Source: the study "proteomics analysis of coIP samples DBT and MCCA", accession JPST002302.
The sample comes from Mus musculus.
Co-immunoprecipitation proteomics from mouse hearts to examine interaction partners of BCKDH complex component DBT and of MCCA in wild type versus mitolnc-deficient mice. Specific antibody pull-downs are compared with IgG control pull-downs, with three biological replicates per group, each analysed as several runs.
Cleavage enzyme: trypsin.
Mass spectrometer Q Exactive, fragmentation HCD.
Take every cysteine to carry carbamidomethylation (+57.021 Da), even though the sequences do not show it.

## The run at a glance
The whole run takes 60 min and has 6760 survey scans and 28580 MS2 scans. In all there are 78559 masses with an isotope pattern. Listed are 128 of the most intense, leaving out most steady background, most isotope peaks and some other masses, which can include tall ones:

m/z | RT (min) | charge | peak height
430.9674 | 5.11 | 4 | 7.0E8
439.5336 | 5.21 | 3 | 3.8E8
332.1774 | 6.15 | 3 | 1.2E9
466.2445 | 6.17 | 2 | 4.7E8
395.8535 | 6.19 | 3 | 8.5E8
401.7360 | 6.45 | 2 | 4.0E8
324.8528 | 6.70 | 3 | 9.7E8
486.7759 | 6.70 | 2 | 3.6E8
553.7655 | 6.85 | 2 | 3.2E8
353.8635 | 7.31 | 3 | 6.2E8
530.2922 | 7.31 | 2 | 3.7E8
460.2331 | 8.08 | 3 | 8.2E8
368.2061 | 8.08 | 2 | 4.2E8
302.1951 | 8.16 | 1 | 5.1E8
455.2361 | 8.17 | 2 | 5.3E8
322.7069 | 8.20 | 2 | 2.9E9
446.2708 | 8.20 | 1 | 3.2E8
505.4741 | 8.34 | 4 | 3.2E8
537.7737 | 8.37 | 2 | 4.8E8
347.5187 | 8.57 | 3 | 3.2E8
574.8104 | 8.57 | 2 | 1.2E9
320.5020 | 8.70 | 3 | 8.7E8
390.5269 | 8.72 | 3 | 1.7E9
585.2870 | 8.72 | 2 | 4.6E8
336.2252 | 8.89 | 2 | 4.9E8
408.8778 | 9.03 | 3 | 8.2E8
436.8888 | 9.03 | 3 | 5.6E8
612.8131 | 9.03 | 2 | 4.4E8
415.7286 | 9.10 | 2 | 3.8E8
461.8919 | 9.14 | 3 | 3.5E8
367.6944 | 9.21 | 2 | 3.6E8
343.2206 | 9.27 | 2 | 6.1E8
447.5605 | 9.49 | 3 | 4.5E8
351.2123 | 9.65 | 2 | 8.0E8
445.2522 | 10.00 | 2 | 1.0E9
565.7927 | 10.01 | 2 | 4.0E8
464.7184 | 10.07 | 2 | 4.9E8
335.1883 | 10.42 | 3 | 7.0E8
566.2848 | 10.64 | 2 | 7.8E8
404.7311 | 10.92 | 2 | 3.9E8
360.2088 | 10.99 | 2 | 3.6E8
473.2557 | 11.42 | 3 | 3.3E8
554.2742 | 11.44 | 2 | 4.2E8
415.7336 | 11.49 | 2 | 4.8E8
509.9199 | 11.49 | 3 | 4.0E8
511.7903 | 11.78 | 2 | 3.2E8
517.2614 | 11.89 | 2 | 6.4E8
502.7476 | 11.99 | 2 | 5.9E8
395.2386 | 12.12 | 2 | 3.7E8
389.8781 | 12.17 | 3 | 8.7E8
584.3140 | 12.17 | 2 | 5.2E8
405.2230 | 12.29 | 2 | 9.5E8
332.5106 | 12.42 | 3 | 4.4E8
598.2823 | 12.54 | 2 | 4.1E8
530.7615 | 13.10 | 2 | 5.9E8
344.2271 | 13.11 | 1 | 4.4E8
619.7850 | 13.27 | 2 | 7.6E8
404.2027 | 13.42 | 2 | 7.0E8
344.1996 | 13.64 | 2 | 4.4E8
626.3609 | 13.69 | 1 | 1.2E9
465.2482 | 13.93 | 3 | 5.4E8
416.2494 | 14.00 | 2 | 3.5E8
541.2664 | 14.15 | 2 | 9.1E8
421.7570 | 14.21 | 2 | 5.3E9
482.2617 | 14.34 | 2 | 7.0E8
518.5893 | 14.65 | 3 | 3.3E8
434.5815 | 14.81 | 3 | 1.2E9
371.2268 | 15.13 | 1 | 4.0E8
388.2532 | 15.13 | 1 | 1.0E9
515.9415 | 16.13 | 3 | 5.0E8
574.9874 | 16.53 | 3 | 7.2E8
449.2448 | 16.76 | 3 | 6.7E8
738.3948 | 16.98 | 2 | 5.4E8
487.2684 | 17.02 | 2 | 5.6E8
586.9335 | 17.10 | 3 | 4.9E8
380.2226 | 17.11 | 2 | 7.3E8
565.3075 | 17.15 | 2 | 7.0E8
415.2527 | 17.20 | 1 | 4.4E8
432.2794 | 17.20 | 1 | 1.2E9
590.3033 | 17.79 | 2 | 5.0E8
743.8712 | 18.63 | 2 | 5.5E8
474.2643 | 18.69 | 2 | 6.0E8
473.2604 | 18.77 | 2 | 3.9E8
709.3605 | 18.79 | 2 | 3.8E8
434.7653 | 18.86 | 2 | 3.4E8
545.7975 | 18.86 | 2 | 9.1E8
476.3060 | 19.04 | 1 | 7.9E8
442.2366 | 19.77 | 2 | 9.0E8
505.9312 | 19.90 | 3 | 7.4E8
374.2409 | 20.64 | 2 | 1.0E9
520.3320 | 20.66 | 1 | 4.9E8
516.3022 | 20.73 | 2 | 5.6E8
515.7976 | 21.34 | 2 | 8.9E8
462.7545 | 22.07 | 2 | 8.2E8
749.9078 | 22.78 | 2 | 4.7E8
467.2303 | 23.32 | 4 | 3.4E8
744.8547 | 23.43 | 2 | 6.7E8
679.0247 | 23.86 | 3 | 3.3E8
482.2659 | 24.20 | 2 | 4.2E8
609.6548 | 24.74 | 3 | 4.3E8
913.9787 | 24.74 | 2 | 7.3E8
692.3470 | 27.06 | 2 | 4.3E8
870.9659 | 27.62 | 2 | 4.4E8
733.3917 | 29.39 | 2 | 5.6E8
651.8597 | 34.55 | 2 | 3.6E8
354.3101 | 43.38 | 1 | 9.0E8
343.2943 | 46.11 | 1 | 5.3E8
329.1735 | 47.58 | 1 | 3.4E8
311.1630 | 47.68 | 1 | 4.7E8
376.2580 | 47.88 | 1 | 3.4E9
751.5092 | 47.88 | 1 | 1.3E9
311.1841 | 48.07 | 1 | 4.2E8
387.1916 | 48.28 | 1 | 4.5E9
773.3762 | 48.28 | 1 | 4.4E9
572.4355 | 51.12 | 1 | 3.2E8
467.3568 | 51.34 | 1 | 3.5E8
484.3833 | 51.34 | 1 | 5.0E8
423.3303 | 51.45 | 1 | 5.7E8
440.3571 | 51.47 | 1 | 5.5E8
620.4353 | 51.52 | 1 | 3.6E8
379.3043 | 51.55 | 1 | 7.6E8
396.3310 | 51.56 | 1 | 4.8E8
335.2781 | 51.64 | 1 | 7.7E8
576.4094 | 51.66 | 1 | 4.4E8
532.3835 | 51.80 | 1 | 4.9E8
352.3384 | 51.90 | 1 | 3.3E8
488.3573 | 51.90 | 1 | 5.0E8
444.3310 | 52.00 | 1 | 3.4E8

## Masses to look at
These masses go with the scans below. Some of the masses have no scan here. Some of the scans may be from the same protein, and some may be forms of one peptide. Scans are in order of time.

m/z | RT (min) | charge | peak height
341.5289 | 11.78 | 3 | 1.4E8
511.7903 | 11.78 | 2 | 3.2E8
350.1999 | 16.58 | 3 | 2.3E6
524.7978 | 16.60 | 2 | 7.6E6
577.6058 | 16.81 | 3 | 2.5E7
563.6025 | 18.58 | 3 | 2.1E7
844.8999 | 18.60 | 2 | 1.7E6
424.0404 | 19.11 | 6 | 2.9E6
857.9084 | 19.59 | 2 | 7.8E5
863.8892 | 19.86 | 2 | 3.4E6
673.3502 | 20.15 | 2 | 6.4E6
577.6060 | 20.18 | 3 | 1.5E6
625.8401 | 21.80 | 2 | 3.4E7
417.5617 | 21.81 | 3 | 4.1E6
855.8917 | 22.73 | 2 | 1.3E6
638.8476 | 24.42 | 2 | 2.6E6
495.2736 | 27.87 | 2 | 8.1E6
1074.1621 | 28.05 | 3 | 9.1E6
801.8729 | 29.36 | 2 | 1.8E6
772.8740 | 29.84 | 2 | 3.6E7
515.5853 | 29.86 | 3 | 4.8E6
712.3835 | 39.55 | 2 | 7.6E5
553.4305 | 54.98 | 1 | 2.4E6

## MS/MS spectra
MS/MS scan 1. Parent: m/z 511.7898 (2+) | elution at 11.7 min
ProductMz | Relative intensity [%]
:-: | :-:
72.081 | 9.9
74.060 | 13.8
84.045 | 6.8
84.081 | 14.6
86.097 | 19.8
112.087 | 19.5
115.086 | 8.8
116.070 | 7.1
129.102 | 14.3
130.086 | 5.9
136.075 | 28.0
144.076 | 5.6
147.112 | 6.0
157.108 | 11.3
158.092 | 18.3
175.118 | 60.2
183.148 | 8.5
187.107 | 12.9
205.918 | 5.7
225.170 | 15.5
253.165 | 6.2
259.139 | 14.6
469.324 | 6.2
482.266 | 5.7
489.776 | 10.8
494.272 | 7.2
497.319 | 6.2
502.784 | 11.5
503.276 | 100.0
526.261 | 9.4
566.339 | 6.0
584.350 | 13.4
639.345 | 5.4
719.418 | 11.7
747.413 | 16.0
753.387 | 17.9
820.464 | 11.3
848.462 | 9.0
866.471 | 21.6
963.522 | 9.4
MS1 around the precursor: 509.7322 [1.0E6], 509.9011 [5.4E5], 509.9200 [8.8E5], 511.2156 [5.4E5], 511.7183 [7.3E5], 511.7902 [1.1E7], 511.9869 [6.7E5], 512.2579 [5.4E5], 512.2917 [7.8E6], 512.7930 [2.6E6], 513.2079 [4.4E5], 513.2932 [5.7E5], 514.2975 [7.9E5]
Peak labels: 503.276 = prec-NH3(2+); 175.118 = y1; 136.075 = immonium Y; 866.471 = y7; 86.097 = immonium L/I; 112.087 = immonium R-NH3; 158.092 = y1-NH3; 753.387 = y6; 747.413 = b6; 259.139 = y2-NH3; 74.060 = immonium T; 584.350 = b5; 719.418 = a6; 502.784 = prec-H2O(2+); 157.108 = y1-H2O; 820.464 = a7; 526.261 = y4; 848.462 = b7; 469.324 = a4; 497.319 = b4; 253.165 = b2-NH3; 566.339 = b5-H2O; 639.345 = y5
Top hit: RLNISYTR
Certainty: 0.99

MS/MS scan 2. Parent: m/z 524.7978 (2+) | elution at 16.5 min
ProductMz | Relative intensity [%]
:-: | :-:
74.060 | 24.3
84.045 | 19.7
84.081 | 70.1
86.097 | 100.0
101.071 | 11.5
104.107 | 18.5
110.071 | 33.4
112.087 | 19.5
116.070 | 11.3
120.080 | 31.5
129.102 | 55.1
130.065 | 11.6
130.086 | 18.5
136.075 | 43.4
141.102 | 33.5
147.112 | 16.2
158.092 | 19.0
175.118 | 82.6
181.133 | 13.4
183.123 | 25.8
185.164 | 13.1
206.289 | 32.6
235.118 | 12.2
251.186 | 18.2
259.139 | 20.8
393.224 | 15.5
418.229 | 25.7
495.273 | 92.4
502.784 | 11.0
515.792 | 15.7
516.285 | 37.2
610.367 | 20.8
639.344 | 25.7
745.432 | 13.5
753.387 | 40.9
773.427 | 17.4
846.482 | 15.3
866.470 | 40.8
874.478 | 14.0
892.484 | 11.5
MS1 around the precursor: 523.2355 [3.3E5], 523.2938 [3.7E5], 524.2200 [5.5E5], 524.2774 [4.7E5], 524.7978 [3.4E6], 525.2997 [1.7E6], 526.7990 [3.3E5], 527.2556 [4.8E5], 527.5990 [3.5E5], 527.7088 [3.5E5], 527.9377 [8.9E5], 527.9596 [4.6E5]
Compared with scan 1, this peptide measures about 26.02 Da heavier. The peaks in common include scan 1's y1, y5, y6 and y7. Moved by the same mass: scan 1's b5 to 610.367, b6 to 773.427, b7 to 874.478.
Peak labels: 86.097 = immonium L/I; 175.118 = y1; 136.075 = immonium Y; 753.387 = y6; 866.470 = y7; 516.285 = prec-NH3(2+); 183.123 = b1; 639.344 = y5; 74.060 = immonium T; 259.139 = y2-NH3; 610.367 = b5; 112.087 = immonium R-NH3; 158.092 = y1-NH3; 773.427 = b6; 515.792 = prec-H2O(2+); 393.224 = b3-NH3; 846.482 = a7; 874.478 = b7; 745.432 = a6
Top hit: [+26.0157]-RLNISYTR
Certainty: 0.85

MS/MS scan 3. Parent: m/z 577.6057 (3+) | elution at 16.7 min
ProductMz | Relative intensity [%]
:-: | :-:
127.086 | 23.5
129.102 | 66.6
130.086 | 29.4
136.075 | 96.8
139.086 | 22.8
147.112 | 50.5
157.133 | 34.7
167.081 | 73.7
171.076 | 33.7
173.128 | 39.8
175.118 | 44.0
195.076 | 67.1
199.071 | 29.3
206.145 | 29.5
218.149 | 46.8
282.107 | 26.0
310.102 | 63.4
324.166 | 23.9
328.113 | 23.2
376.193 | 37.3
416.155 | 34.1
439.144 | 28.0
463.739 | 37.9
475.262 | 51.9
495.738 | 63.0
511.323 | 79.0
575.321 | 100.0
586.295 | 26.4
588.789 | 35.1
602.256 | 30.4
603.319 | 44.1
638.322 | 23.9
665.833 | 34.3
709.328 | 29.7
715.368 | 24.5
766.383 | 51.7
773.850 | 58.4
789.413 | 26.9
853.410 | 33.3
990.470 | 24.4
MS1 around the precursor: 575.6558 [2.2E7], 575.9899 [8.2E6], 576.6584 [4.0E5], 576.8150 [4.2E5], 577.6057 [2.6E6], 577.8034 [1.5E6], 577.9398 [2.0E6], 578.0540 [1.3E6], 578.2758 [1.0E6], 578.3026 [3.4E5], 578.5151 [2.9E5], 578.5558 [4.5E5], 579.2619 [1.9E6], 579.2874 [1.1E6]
Peak labels: 575.321 = y5; 136.075 = immonium Y; 511.323 = y5-CH4SO; 195.076 = b2-NH3; 129.102 = y1-H2O; 310.102 = b3-NH3; 495.738 = y8(2+); 147.112 = y1; 218.149 = y2; 463.739 = y8-CH4SO(2+); 588.789 = y10(2+); 416.155 = internal-HYD; 853.410 = y7; 130.086 = y1-NH3; 439.144 = b4-NH3; 789.413 = y7-CH4SO; 990.470 = y8; 324.166 = internal-SVH; 638.322 = y11(2+); 127.086 = a1
Top hit: [+26.0157]-QGDEVSVHYDPM[+15.9949]IAK
Certainty: 0.30

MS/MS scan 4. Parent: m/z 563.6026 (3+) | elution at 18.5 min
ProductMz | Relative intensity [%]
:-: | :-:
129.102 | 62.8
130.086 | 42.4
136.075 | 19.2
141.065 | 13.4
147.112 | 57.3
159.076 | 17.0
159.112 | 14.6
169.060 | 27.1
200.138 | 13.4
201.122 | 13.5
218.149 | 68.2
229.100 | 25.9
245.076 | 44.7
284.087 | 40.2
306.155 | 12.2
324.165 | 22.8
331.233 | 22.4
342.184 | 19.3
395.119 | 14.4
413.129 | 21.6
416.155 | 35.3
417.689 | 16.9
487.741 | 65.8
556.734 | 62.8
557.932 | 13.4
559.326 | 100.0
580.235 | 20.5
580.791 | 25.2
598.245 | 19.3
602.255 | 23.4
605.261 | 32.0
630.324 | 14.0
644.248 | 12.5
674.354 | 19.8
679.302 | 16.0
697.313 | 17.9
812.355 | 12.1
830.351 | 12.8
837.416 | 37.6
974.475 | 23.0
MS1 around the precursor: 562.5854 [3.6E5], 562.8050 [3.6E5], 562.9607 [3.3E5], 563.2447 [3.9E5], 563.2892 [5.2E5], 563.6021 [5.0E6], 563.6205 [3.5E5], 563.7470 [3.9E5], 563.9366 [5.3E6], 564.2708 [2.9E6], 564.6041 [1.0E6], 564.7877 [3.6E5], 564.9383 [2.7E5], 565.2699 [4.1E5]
Peak labels: 559.326 = y5; 218.149 = y2; 487.741 = y8(2+); 129.102 = y1-H2O; 556.734 = b10-H2O(2+); 147.112 = y1; 245.076 = internal-DE; 130.086 = y1-NH3; 284.087 = b3-NH3; 837.416 = y7; 416.155 = internal-HYD; 605.261 = b11-H2O(2+); 169.060 = b2-NH3; 229.100 = internal-PM; 580.791 = y10(2+); 974.475 = y8; 324.165 = internal-SVH; 331.233 = y3; 413.129 = b4-NH3; 674.354 = y6; 342.184 = internal-PMI; 598.245 = b6-H2O; 136.075 = immonium Y; 697.313 = b7-H2O; 417.689 = b8-H2O(2+); 630.324 = y11(2+); 201.122 = y2-NH3; 200.138 = y2-H2O; 557.932 = prec-NH3(3+); 306.155 = internal-SVH-H2O
Top hit: QGDEVSVHYDPMIAK
Certainty: 0.99

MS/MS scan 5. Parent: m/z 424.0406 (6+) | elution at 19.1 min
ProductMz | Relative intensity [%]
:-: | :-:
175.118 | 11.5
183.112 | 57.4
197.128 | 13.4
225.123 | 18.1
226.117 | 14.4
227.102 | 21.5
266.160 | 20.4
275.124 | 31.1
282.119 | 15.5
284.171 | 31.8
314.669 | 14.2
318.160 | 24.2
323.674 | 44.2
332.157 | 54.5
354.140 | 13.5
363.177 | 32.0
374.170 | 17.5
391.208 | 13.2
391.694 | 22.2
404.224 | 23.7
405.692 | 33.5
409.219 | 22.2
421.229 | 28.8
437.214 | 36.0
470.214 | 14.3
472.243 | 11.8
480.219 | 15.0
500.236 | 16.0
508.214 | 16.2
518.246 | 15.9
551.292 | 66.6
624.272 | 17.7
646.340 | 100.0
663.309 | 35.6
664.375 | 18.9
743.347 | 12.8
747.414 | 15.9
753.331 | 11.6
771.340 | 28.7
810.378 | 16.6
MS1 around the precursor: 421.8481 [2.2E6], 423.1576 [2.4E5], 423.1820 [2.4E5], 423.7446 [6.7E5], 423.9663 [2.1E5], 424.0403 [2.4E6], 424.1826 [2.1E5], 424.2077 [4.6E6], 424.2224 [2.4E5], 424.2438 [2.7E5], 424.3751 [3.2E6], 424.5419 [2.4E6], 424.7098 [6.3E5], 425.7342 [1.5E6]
Peak labels: 646.340 = y5; 332.157 = b6(2+); 323.674 = y5(2+); 437.214 = b4; 663.309 = b6; 405.692 = b7(2+); 363.177 = internal-PQH; 284.171 = y2; 275.124 = internal-HH; 421.229 = y3; 409.219 = a4; 227.102 = internal-PE; 266.160 = y2-H2O; 225.123 = b2-H2O; 374.170 = internal-PEF; 810.378 = b7; 500.236 = internal-PQHH; 282.119 = internal-SGH; 226.117 = internal-PQ; 470.214 = b8(2+); 354.140 = internal-HTD
Top hit: [+42.0106]-LSGHPEFEAGNVHTDFIPQHHK
Certainty: 0.40

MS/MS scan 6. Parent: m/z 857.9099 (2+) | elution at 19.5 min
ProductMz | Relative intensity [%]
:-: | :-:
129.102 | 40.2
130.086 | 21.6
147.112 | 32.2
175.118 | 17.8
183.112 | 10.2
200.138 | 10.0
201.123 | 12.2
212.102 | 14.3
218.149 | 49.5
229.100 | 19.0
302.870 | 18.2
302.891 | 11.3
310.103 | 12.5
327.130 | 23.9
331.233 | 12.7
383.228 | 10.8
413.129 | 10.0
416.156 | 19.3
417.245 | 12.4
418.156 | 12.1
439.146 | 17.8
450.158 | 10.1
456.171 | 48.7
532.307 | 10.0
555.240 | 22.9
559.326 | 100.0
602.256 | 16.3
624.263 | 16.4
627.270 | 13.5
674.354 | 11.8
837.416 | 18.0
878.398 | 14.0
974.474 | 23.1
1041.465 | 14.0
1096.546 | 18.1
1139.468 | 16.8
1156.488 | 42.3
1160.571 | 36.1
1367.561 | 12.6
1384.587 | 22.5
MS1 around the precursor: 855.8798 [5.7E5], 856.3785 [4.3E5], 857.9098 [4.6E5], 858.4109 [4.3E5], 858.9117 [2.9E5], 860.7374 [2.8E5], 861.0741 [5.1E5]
Relative to scan 4, this peptide measures about 26.02 Da heavier. Shared peaks include scan 4's y1, y2, y3, y5, y6, y7 and y8.
Peak labels: 559.326 = y5; 218.149 = y2; 456.171 = b4; 1156.488 = b10; 129.102 = y1-H2O; 1160.571 = y10; 147.112 = y1; 327.130 = b3; 974.474 = y8; 555.240 = b5; 1384.587 = b12; 130.086 = y1-NH3; 416.156 = internal-HYD; 229.100 = internal-PM; 837.416 = y7; 439.146 = b4-NH3; 1139.468 = b10-NH3; 624.263 = b6-H2O; 212.102 = b2; 1041.465 = b9; 878.398 = b8; 627.270 = b11(2+); 331.233 = y3; 1367.561 = b12-NH3; 310.103 = b3-NH3; 201.123 = y2-NH3; 674.354 = y6; 200.138 = y2-H2O
Top hit: [+26.0157]-QGDEVSVHYDPMIAK
Certainty: 0.90

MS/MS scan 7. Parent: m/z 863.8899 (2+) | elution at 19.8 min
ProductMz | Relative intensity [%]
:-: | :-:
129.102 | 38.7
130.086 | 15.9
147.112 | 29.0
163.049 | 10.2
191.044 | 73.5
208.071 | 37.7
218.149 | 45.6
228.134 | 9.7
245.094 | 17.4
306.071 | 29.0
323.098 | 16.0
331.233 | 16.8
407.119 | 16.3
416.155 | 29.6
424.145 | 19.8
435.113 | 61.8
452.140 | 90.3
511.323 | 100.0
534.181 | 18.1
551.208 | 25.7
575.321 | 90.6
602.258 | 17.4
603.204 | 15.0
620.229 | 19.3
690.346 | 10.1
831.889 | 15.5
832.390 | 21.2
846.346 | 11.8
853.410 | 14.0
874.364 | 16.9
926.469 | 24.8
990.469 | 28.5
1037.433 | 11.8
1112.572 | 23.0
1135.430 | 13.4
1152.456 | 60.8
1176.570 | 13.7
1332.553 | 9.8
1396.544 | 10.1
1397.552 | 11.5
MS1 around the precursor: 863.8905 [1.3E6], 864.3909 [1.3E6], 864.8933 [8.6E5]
Relative to scan 4, the neutral mass is about 37.98 Da heavier. Shared peaks include scan 4's y1, y2 and y3.
Peak labels: 511.323 = y5-CH4SO; 575.321 = y5; 452.140 = b4; 435.113 = b4-NH3; 1152.456 = b10; 218.149 = y2; 129.102 = y1-H2O; 416.155 = internal-HYD; 147.112 = y1; 306.071 = b3-NH3; 990.469 = y8; 551.208 = b5; 926.469 = y8-CH4SO; 1112.572 = y10-CH4SO; 832.390 = prec-CH4SO(2+) iso1; 424.145 = a4; 620.229 = b6-H2O; 534.181 = b5-NH3; 245.094 = internal-PM[+15.9949]; 874.364 = b8; 331.233 = y3; 323.098 = b3; 130.086 = y1-NH3; 831.889 = prec-CH4SO(2+); 853.410 = y7; 1176.570 = y10; 1135.430 = b10-NH3; 1037.433 = b9; 1397.552 = b12 iso1; 1396.544 = b12; 690.346 = y6; 1332.553 = b12-CH4SO
Top hit: QGDEVSVHYDPM[+15.9949]IAK + a sodium ion in place of a proton (+21.982 Da) (site open)
Certainty: 0.65
Lower-ranked matches: QGDEVSVHYDP[+15.9949]MIAK plus a sodium ion in place of a proton (+21.982 Da), site not determined, probability 0.20
The fragments leave the site open.

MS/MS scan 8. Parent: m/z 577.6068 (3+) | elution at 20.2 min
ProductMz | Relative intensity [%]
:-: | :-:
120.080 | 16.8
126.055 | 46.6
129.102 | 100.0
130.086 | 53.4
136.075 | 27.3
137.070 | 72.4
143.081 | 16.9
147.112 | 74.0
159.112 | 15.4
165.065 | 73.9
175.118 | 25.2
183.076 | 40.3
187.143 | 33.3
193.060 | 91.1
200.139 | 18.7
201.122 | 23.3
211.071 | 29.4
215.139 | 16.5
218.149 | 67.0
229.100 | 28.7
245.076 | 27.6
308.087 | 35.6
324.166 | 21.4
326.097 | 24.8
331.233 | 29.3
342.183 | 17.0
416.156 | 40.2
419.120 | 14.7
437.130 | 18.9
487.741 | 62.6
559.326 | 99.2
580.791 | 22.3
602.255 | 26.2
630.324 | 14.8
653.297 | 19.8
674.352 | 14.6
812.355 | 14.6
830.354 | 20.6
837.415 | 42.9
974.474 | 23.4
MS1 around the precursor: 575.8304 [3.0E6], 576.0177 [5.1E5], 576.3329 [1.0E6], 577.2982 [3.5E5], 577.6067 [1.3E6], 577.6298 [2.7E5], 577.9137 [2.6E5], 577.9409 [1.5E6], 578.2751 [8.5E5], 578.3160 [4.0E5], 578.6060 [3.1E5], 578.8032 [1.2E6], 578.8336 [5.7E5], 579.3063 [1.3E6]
Relative to scan 4, this peptide measures about 42.01 Da heavier. Recurring here: that scan's y3, y5, y6, y7, y8, y8(2+), y10(2+) and y11(2+).
Peak labels: 129.102 = y1-H2O; 559.326 = y5; 147.112 = y1; 218.149 = y2; 487.741 = y8(2+); 130.086 = y1-NH3; 837.415 = y7; 416.156 = internal-HYD; 211.071 = b2-NH3; 331.233 = y3; 229.100 = internal-PM; 245.076 = internal-DE; 136.075 = immonium Y; 326.097 = b3-NH3; 974.474 = y8; 201.122 = y2-NH3; 580.791 = y10(2+); 324.166 = internal-SVH; 200.139 = y2-H2O; 342.183 = internal-PMI; 143.081 = a1; 630.324 = y11(2+); 674.352 = y6
Top hit: [+42.0106]-QGDEVSVHYDPMIAK
Certainty: 0.70

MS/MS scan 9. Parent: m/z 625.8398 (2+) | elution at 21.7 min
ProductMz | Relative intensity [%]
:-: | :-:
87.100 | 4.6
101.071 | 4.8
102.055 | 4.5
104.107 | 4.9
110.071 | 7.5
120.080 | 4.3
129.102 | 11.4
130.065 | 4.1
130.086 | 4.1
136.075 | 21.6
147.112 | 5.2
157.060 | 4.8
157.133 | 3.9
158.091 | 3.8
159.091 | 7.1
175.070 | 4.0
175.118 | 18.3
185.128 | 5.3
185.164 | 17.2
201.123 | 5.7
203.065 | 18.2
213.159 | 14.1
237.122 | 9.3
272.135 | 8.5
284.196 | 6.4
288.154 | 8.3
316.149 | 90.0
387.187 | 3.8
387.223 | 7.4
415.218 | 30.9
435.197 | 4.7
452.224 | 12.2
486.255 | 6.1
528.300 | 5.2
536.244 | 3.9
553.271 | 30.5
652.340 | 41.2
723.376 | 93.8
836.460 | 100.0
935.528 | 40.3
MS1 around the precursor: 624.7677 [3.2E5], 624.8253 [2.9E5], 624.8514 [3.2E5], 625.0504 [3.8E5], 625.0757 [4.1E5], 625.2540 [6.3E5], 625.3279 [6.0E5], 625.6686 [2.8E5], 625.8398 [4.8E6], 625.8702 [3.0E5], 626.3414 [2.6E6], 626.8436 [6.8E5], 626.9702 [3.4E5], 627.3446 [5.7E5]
Peak labels: 836.460 = y7; 723.376 = y6; 316.149 = b3; 652.340 = y5; 935.528 = y8; 415.218 = b4; 553.271 = y4; 136.075 = immonium Y; 175.118 = y1; 203.065 = b2; 185.164 = internal-IV-CO; 213.159 = internal-IV; 452.224 = y3; 272.135 = y2-NH3; 288.154 = a3; 387.223 = a4; 284.196 = internal-VIA; 201.123 = internal-VT; 185.128 = internal-IA; 528.300 = b5; 435.197 = y3-NH3; 175.070 = a2; 157.133 = internal-IA-CO; 536.244 = y4-NH3; 158.091 = y1-NH3
Top hit: SDIVIAVTYNR
Certainty: 0.99

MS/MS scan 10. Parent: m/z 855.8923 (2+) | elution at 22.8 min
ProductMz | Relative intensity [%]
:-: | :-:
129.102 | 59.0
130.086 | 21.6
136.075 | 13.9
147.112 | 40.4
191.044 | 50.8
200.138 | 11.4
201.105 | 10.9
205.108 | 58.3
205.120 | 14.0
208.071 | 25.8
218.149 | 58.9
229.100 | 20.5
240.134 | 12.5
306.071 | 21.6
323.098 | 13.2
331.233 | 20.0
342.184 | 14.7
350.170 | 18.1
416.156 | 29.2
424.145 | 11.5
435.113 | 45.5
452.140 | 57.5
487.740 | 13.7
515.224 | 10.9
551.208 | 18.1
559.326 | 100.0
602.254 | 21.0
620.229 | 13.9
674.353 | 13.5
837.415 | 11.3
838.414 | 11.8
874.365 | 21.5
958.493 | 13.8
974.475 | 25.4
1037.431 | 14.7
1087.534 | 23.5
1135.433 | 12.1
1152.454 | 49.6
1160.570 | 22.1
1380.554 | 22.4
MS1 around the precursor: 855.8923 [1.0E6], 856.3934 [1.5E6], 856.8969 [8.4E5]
Compared with scan 4, this peptide measures about 21.98 Da heavier. The peaks in common include that scan's y1, y2, y3, y5, y6, y7, y8 and y8(2+).
Peak labels: 559.326 = y5; 129.102 = y1-H2O; 218.149 = y2; 452.140 = b4; 1152.454 = b10; 435.113 = b4-NH3; 147.112 = y1; 416.156 = internal-HYD; 974.475 = y8; 1380.554 = b12; 1160.570 = y10; 130.086 = y1-NH3; 306.071 = b3-NH3; 874.365 = b8; 229.100 = internal-PM; 331.233 = y3; 551.208 = b5; 342.184 = internal-PMI; 1037.431 = b9; 620.229 = b6-H2O; 136.075 = immonium Y; 487.740 = y8(2+); 674.353 = y6; 323.098 = b3; 1135.433 = b10-NH3; 838.414 = y7 iso1; 424.145 = a4; 200.138 = y2-H2O; 837.415 = y7; 515.224 = internal-VHYD; 201.105 = internal-PM-CO
Top hit: QGDEVSVHYDPMIAK + a sodium ion in place of a proton (+21.982 Da) (site open)
Certainty: 0.90

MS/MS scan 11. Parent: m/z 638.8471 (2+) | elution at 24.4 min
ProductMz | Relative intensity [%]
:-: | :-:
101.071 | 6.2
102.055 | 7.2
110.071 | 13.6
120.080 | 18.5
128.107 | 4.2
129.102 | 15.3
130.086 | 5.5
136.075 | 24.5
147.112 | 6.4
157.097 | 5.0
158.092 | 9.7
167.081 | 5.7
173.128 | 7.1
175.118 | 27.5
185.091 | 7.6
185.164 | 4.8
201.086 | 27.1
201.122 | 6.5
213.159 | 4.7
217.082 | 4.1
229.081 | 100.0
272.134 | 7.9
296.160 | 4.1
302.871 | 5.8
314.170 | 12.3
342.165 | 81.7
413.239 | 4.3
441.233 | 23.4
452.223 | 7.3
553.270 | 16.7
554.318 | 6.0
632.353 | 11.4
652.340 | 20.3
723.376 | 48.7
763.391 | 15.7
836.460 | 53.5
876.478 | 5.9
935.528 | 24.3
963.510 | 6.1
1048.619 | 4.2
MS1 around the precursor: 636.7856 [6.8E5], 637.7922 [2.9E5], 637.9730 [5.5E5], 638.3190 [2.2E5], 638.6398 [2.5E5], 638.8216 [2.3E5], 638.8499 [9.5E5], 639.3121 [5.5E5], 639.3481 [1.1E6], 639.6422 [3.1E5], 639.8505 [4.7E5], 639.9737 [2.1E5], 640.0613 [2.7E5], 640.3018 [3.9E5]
Compared with scan 9, the neutral mass is about 26.01 Da heavier. Shared peaks include that scan's y1, y3, y4, y5, y6, y7 and y8. Shifted by that mass: that scan's b2 to 229.081, b3 to 342.165, b4 to 441.233, b5 to 554.318.
Peak labels: 229.081 = b2; 342.165 = b3; 836.460 = y7; 723.376 = y6; 175.118 = y1; 201.086 = a2; 136.075 = immonium Y; 935.528 = y8; 441.233 = b4; 652.340 = y5; 553.270 = y4; 314.170 = a3; 158.092 = y1-NH3; 272.134 = y2-NH3; 452.223 = y3; 173.128 = internal-VT-CO; 201.122 = internal-VT; 554.318 = b5; 185.164 = internal-IV-CO; 213.159 = internal-IV; 413.239 = a4; 1048.619 = y9
Top hit: [+26.0157]-SDIVIAVTYNR
Certainty: 0.85

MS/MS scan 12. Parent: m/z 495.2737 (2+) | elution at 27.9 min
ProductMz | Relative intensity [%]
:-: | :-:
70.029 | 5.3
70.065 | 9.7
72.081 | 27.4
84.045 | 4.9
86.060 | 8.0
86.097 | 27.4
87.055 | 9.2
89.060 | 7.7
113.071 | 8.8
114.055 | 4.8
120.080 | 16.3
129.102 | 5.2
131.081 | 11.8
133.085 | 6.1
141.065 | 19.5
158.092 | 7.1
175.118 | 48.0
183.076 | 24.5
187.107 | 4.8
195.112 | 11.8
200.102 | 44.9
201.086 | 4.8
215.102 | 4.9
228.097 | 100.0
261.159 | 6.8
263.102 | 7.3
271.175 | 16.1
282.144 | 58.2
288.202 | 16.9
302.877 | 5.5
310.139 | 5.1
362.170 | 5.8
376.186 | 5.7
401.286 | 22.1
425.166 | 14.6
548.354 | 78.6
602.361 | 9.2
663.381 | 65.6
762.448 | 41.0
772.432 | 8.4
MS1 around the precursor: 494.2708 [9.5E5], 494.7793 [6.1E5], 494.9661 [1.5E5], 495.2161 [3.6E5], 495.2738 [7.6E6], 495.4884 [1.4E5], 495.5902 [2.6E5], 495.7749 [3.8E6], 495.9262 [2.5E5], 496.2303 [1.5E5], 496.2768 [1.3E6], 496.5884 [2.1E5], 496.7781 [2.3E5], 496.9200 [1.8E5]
Peak labels: 228.097 = b2; 548.354 = y4; 663.381 = y5; 175.118 = y1; 200.102 = a2; 762.448 = y6; 86.097 = immonium L/I; 72.081 = immonium V; 401.286 = y3; 288.202 = y2; 120.080 = immonium F; 271.175 = y2-NH3; 425.166 = b4-NH3; 87.055 = immonium N; 86.060 = a1; 263.102 = internal-DF; 158.092 = y1-NH3; 261.159 = internal-FL; 362.170 = internal-VDF; 376.186 = internal-DFL; 310.139 = b3-NH3; 215.102 = internal-VD; 114.055 = b1; 187.107 = internal-VD-CO
Top hit: [+26.0157]-SNVDFLLR
Certainty: 0.80

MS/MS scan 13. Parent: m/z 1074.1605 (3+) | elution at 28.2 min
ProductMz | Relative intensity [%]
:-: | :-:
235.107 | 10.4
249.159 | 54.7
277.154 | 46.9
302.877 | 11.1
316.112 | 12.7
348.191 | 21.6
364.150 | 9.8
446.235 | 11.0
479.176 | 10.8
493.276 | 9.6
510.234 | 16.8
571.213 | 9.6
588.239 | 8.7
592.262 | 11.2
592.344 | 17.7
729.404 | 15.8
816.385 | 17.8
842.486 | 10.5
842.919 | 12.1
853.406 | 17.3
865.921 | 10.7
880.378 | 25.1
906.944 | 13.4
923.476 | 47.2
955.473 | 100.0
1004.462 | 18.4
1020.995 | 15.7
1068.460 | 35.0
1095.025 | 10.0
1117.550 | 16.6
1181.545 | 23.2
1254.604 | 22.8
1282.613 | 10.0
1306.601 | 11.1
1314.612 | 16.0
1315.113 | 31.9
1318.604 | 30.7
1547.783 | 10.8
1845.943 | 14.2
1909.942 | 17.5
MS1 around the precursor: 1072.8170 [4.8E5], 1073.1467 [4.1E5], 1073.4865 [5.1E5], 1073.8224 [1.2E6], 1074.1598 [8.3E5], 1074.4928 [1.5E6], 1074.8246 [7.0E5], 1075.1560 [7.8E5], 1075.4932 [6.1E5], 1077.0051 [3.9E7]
Peak labels: 955.473 = y19(2+); 249.159 = a2; 923.476 = y19-CH4SO(2+); 277.154 = b2; 1068.460 = y10; 1315.113 = y25(2+) iso1; 1318.604 = y12; 880.378 = y8; 1181.545 = y11; 1254.604 = y12-CH4SO; 348.191 = b3; 1004.462 = y10-CH4SO; 816.385 = y8-CH4SO; 1909.942 = y19; 510.234 = y4; 1117.550 = y11-CH4SO; 1314.612 = y25(2+); 1020.995 = y20(2+); 1845.943 = y19-CH4SO; 906.944 = y18(2+); 316.112 = internal-AED; 842.919 = y16(2+); 592.262 = b5; 446.235 = y4-CH4SO; 479.176 = internal-YAED; 235.107 = internal-YA; 1282.613 = y25-CH4SO(2+); 364.150 = internal-YAE; 493.276 = internal-PGAGPL; 588.239 = internal-PDNNF
Top hit: IYAEDPDNNFMPGAGPLVHLSTPSADM[+15.9949]STR selected as M+1
Certainty: 0.85

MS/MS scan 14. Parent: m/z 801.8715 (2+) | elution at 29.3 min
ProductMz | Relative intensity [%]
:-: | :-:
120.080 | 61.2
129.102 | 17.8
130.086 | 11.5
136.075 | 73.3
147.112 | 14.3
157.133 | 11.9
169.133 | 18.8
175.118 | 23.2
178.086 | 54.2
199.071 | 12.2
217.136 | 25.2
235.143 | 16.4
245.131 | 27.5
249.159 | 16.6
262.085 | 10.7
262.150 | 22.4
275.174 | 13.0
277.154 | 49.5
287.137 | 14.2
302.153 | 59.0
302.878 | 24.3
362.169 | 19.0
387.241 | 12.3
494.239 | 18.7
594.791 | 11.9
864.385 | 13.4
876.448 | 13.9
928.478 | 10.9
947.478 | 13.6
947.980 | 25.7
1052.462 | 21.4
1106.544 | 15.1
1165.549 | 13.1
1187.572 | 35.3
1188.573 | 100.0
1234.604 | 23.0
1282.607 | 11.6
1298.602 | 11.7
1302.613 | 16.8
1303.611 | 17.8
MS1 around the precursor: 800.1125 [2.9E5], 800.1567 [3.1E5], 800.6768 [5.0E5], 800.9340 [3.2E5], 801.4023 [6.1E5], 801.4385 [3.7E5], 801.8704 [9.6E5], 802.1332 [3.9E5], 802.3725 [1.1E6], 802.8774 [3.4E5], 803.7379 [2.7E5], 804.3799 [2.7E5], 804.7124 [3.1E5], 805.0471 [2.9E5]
Peak labels: none made
Top hit: unknown

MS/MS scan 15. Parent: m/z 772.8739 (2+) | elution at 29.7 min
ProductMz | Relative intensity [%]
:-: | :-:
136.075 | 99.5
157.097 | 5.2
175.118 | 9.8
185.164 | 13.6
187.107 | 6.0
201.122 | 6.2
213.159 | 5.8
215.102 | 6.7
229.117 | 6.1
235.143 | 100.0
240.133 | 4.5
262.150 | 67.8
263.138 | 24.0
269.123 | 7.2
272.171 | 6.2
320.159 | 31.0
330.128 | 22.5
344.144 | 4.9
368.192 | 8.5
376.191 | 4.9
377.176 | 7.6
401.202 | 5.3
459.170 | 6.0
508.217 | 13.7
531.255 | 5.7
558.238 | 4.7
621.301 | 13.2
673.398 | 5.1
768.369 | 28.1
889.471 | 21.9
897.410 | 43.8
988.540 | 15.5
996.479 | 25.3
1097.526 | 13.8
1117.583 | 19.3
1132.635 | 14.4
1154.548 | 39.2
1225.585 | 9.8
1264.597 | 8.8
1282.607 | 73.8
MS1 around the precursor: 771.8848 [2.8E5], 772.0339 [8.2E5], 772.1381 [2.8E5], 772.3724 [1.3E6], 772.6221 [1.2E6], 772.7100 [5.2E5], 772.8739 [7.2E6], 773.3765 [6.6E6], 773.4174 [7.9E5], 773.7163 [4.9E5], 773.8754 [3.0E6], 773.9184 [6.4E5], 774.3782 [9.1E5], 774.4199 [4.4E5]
Peak labels: 235.143 = a2; 136.075 = immonium Y; 1282.607 = y12; 262.150 = y2; 897.410 = y7; 1154.548 = y10; 320.159 = b3; 768.369 = y6; 996.479 = y8; 263.138 = b2; 1097.526 = y9; 508.217 = y4; 621.301 = y5; 1225.585 = y11; 175.118 = y1; 1264.597 = y12-H2O; 377.176 = y3; 201.122 = internal-TV; 229.117 = internal-VE; 531.255 = b6-H2O; 157.097 = internal-VG
Top hit: YVGAGTVEFIMDSR
Certainty: 0.99

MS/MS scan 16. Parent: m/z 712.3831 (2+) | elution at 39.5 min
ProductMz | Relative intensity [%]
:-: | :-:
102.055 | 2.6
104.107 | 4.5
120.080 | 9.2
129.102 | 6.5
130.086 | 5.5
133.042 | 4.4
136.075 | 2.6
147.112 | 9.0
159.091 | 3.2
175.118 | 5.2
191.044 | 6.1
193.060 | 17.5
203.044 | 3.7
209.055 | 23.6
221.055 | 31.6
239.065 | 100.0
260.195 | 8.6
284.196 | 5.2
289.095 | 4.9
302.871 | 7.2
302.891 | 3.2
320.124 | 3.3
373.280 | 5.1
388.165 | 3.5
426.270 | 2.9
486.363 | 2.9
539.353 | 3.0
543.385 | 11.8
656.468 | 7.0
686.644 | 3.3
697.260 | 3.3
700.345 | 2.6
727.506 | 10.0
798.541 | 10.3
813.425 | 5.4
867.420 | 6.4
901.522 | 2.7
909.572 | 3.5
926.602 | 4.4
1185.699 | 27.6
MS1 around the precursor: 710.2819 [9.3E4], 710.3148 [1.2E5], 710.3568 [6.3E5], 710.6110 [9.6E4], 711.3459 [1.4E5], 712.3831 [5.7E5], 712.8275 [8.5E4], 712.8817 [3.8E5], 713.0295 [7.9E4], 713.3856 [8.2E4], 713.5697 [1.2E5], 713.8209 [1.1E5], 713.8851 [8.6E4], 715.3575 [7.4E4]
Peak labels: 239.065 = b2; 221.055 = b2-H2O; 1185.699 = y11; 543.385 = y5; 798.541 = y8; 727.506 = y7; 147.112 = y1; 260.195 = y2; 656.468 = y6; 129.102 = y1-H2O; 130.086 = y1-NH3; 284.196 = internal-LGL; 373.280 = y3; 289.095 = internal-CQ; 926.602 = y9; 133.042 = immonium C(cam); 388.165 = internal-VCQ; 909.572 = y9-NH3; 697.260 = b6; 320.124 = b3-H2O; 486.363 = y4
Top hit: ESVCQAALGLILK + a sodium ion in place of a proton (+21.982 Da) (site open)
Certainty: 0.90

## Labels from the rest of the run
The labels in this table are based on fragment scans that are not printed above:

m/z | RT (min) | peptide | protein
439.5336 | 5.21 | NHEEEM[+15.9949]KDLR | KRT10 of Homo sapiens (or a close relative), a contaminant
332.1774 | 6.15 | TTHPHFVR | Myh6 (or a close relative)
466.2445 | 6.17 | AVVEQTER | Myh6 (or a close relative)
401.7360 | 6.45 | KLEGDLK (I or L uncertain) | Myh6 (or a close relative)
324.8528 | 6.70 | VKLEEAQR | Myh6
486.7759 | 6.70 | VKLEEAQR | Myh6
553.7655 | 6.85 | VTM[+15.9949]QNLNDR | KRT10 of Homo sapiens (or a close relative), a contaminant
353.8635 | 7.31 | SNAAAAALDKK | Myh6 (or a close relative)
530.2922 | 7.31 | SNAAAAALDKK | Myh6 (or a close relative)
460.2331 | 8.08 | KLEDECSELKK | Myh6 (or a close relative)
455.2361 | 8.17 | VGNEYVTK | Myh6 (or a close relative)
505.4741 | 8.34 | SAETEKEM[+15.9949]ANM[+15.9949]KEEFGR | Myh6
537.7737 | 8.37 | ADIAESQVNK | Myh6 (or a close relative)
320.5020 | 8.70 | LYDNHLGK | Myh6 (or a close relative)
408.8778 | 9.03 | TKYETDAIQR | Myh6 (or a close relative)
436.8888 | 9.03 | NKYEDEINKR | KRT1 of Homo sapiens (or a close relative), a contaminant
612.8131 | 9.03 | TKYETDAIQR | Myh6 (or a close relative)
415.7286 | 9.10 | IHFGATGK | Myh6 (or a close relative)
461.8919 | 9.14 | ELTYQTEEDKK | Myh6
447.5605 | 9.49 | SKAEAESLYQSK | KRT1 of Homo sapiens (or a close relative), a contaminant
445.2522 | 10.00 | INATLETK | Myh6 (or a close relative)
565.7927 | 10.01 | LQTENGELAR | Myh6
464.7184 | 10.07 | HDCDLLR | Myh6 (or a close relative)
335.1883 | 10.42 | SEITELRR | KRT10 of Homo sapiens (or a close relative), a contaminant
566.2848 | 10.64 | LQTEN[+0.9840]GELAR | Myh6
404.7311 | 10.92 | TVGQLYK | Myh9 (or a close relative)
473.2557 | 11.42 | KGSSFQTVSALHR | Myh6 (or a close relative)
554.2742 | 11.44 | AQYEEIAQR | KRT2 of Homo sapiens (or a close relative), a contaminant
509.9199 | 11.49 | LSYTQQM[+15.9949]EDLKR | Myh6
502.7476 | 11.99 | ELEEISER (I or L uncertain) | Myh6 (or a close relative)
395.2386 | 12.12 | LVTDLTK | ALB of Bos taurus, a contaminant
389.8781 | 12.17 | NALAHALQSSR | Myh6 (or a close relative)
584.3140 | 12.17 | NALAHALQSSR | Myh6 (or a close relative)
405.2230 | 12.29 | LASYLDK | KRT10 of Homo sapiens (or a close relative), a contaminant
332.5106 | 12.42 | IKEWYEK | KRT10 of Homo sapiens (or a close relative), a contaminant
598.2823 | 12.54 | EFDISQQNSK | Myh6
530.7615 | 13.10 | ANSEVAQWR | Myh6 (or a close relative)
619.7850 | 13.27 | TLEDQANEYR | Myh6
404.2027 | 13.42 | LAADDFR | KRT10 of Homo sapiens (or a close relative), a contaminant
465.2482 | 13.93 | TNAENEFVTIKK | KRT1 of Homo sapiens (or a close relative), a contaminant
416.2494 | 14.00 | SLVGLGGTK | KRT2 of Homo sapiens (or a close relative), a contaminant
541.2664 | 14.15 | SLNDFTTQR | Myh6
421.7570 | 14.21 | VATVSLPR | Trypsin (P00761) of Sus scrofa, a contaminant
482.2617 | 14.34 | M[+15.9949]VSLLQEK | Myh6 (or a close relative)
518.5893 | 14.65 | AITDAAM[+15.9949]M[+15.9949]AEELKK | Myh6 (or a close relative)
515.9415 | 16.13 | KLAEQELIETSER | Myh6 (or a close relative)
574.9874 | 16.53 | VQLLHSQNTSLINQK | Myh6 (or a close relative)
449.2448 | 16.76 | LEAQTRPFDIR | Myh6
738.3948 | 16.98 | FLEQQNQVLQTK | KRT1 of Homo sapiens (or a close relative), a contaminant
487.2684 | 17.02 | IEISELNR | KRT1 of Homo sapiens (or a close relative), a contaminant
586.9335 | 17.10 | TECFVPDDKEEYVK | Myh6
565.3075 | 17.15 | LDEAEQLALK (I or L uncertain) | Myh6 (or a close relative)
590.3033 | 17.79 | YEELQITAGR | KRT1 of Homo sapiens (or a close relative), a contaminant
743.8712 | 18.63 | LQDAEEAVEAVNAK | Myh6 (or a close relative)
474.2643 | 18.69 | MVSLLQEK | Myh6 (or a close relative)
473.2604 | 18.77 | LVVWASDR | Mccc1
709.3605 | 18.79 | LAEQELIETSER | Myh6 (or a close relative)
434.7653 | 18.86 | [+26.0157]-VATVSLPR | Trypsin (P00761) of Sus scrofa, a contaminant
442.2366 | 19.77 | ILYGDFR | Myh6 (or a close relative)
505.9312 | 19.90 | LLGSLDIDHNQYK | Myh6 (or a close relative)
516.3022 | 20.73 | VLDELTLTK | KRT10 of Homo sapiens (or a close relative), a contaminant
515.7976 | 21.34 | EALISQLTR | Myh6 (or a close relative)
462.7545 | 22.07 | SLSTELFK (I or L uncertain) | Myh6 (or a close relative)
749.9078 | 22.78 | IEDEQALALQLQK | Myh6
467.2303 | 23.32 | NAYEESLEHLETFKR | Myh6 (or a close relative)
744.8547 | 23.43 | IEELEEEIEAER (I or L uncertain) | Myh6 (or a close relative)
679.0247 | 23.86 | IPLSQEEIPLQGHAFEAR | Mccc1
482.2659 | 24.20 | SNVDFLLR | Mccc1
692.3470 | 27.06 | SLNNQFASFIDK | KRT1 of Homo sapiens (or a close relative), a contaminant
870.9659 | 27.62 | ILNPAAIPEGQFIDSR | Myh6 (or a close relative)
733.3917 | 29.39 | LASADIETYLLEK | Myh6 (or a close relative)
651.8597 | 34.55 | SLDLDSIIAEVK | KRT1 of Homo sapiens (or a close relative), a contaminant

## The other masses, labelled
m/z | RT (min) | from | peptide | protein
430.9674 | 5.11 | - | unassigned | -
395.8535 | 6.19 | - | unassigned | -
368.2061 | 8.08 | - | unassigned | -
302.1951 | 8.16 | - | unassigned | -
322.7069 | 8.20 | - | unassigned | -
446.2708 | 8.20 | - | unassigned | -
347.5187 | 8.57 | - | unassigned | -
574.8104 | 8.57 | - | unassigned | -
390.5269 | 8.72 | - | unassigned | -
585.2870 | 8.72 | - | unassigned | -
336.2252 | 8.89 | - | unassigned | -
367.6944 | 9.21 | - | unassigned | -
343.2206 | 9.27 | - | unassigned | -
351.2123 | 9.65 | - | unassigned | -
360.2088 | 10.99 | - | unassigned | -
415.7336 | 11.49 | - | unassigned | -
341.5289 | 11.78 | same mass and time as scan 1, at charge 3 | RLNISYTR | Mccc1
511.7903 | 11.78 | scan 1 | RLNISYTR | Mccc1
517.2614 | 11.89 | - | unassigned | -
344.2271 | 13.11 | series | probably an ethoxylated polymer, in a series 44.026 Da apart in neutral mass | -
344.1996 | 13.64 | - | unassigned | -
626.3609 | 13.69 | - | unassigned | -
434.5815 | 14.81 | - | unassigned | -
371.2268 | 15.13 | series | probably an ethoxylated polymer, in a series 44.026 Da apart in neutral mass | -
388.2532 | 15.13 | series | probably an ethoxylated polymer, in a series 44.026 Da apart in neutral mass | -
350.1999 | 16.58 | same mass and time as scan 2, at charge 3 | [+26.0157]-RLNISYTR | Mccc1
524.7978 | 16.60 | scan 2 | [+26.0157]-RLNISYTR | Mccc1
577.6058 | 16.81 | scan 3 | [+26.0157]-QGDEVSVHYDPM[+15.9949]IAK (only a guess) | Mccc1, if the peptide is right
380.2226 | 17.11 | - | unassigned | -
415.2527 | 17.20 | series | probably an ethoxylated polymer, in a series 44.026 Da apart in neutral mass | -
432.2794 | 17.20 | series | probably an ethoxylated polymer, in a series 44.026 Da apart in neutral mass | -
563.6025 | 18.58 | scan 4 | QGDEVSVHYDPMIAK | Mccc1
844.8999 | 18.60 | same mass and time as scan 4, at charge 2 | QGDEVSVHYDPMIAK | Mccc1
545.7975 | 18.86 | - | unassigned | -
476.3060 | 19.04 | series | probably an ethoxylated polymer, in a series 44.026 Da apart in neutral mass | -
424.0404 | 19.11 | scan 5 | [+42.0106]-LSGHPEFEAGNVHTDFIPQHHK (only a guess) | Mccc1, if the peptide is right
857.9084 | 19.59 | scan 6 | [+26.0157]-QGDEVSVHYDPMIAK | Mccc1
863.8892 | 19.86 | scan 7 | QGDEVSVHYDPM[+15.9949]IAK plus a sodium ion in place of a proton (+21.982 Da), site not determined (site uncertain) | Mccc1
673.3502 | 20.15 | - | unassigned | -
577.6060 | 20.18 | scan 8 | [+42.0106]-QGDEVSVHYDPMIAK (uncertain) | Mccc1, if the peptide is right
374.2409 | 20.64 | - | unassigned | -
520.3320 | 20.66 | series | probably an ethoxylated polymer, in a series 44.026 Da apart in neutral mass | -
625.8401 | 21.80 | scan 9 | SDIVIAVTYNR | Mccc1
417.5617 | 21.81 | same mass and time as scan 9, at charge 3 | SDIVIAVTYNR | Mccc1
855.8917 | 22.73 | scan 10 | QGDEVSVHYDPMIAK with a sodium ion in place of a proton (+21.982 Da); the site is not settled | Mccc1
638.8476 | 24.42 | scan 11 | [+26.0157]-SDIVIAVTYNR | Mccc1
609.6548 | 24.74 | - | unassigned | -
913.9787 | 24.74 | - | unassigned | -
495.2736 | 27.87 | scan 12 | [+26.0157]-SNVDFLLR (uncertain) | Mccc1, if the peptide is right
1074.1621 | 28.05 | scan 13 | IYAEDPDNNFMPGAGPLVHLSTPSADM[+15.9949]STR selected as M+1 | Mccc1
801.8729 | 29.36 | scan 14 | unassigned | -
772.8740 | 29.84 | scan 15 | YVGAGTVEFIMDSR | Mccc1
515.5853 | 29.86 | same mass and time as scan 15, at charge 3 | YVGAGTVEFIMDSR | Mccc1
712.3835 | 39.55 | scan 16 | ESVCQAALGLILK, carrying a sodium ion in place of a proton (+21.982 Da) at an undetermined site | Mccc1
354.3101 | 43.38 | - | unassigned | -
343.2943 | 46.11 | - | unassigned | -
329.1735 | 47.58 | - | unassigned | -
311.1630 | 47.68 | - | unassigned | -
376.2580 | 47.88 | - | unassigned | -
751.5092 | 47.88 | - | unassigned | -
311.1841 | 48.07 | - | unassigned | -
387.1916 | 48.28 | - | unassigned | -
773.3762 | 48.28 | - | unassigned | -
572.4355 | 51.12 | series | probably an ethoxylated polymer, in a series 44.026 Da apart in neutral mass | -
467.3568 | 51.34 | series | probably an ethoxylated polymer, in a series 44.026 Da apart in neutral mass | -
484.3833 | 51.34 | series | probably an ethoxylated polymer, in a series 44.026 Da apart in neutral mass | -
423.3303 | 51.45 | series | probably an ethoxylated polymer, in a series 44.026 Da apart in neutral mass | -
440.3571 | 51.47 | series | probably an ethoxylated polymer, in a series 44.026 Da apart in neutral mass | -
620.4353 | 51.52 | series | probably an ethoxylated polymer, in a series 44.026 Da apart in neutral mass | -
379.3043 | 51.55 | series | probably an ethoxylated polymer, in a series 44.026 Da apart in neutral mass | -
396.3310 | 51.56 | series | probably an ethoxylated polymer, in a series 44.026 Da apart in neutral mass | -
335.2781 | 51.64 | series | probably an ethoxylated polymer, in a series 44.026 Da apart in neutral mass | -
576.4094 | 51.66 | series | probably an ethoxylated polymer, in a series 44.026 Da apart in neutral mass | -
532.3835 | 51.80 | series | probably an ethoxylated polymer, in a series 44.026 Da apart in neutral mass | -
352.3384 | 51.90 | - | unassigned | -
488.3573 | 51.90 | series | probably an ethoxylated polymer, in a series 44.026 Da apart in neutral mass | -
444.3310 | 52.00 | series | probably an ethoxylated polymer, in a series 44.026 Da apart in neutral mass | -
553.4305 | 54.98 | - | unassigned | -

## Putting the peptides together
- Scans 1, 2, 4, 6, 7, 9, 10, 11, 13, 15 and 16: 6 peptides of Methylcrotonoyl-CoA carboxylase subunit alpha, mitochondrial (Mccc1, Q99MR8). These scans cover residues 311-324, 382-411, 418-432, 502-514, 540-547 and 556-566 of its 717 residues. Scans 3, 5, 8 and 12 may belong here too.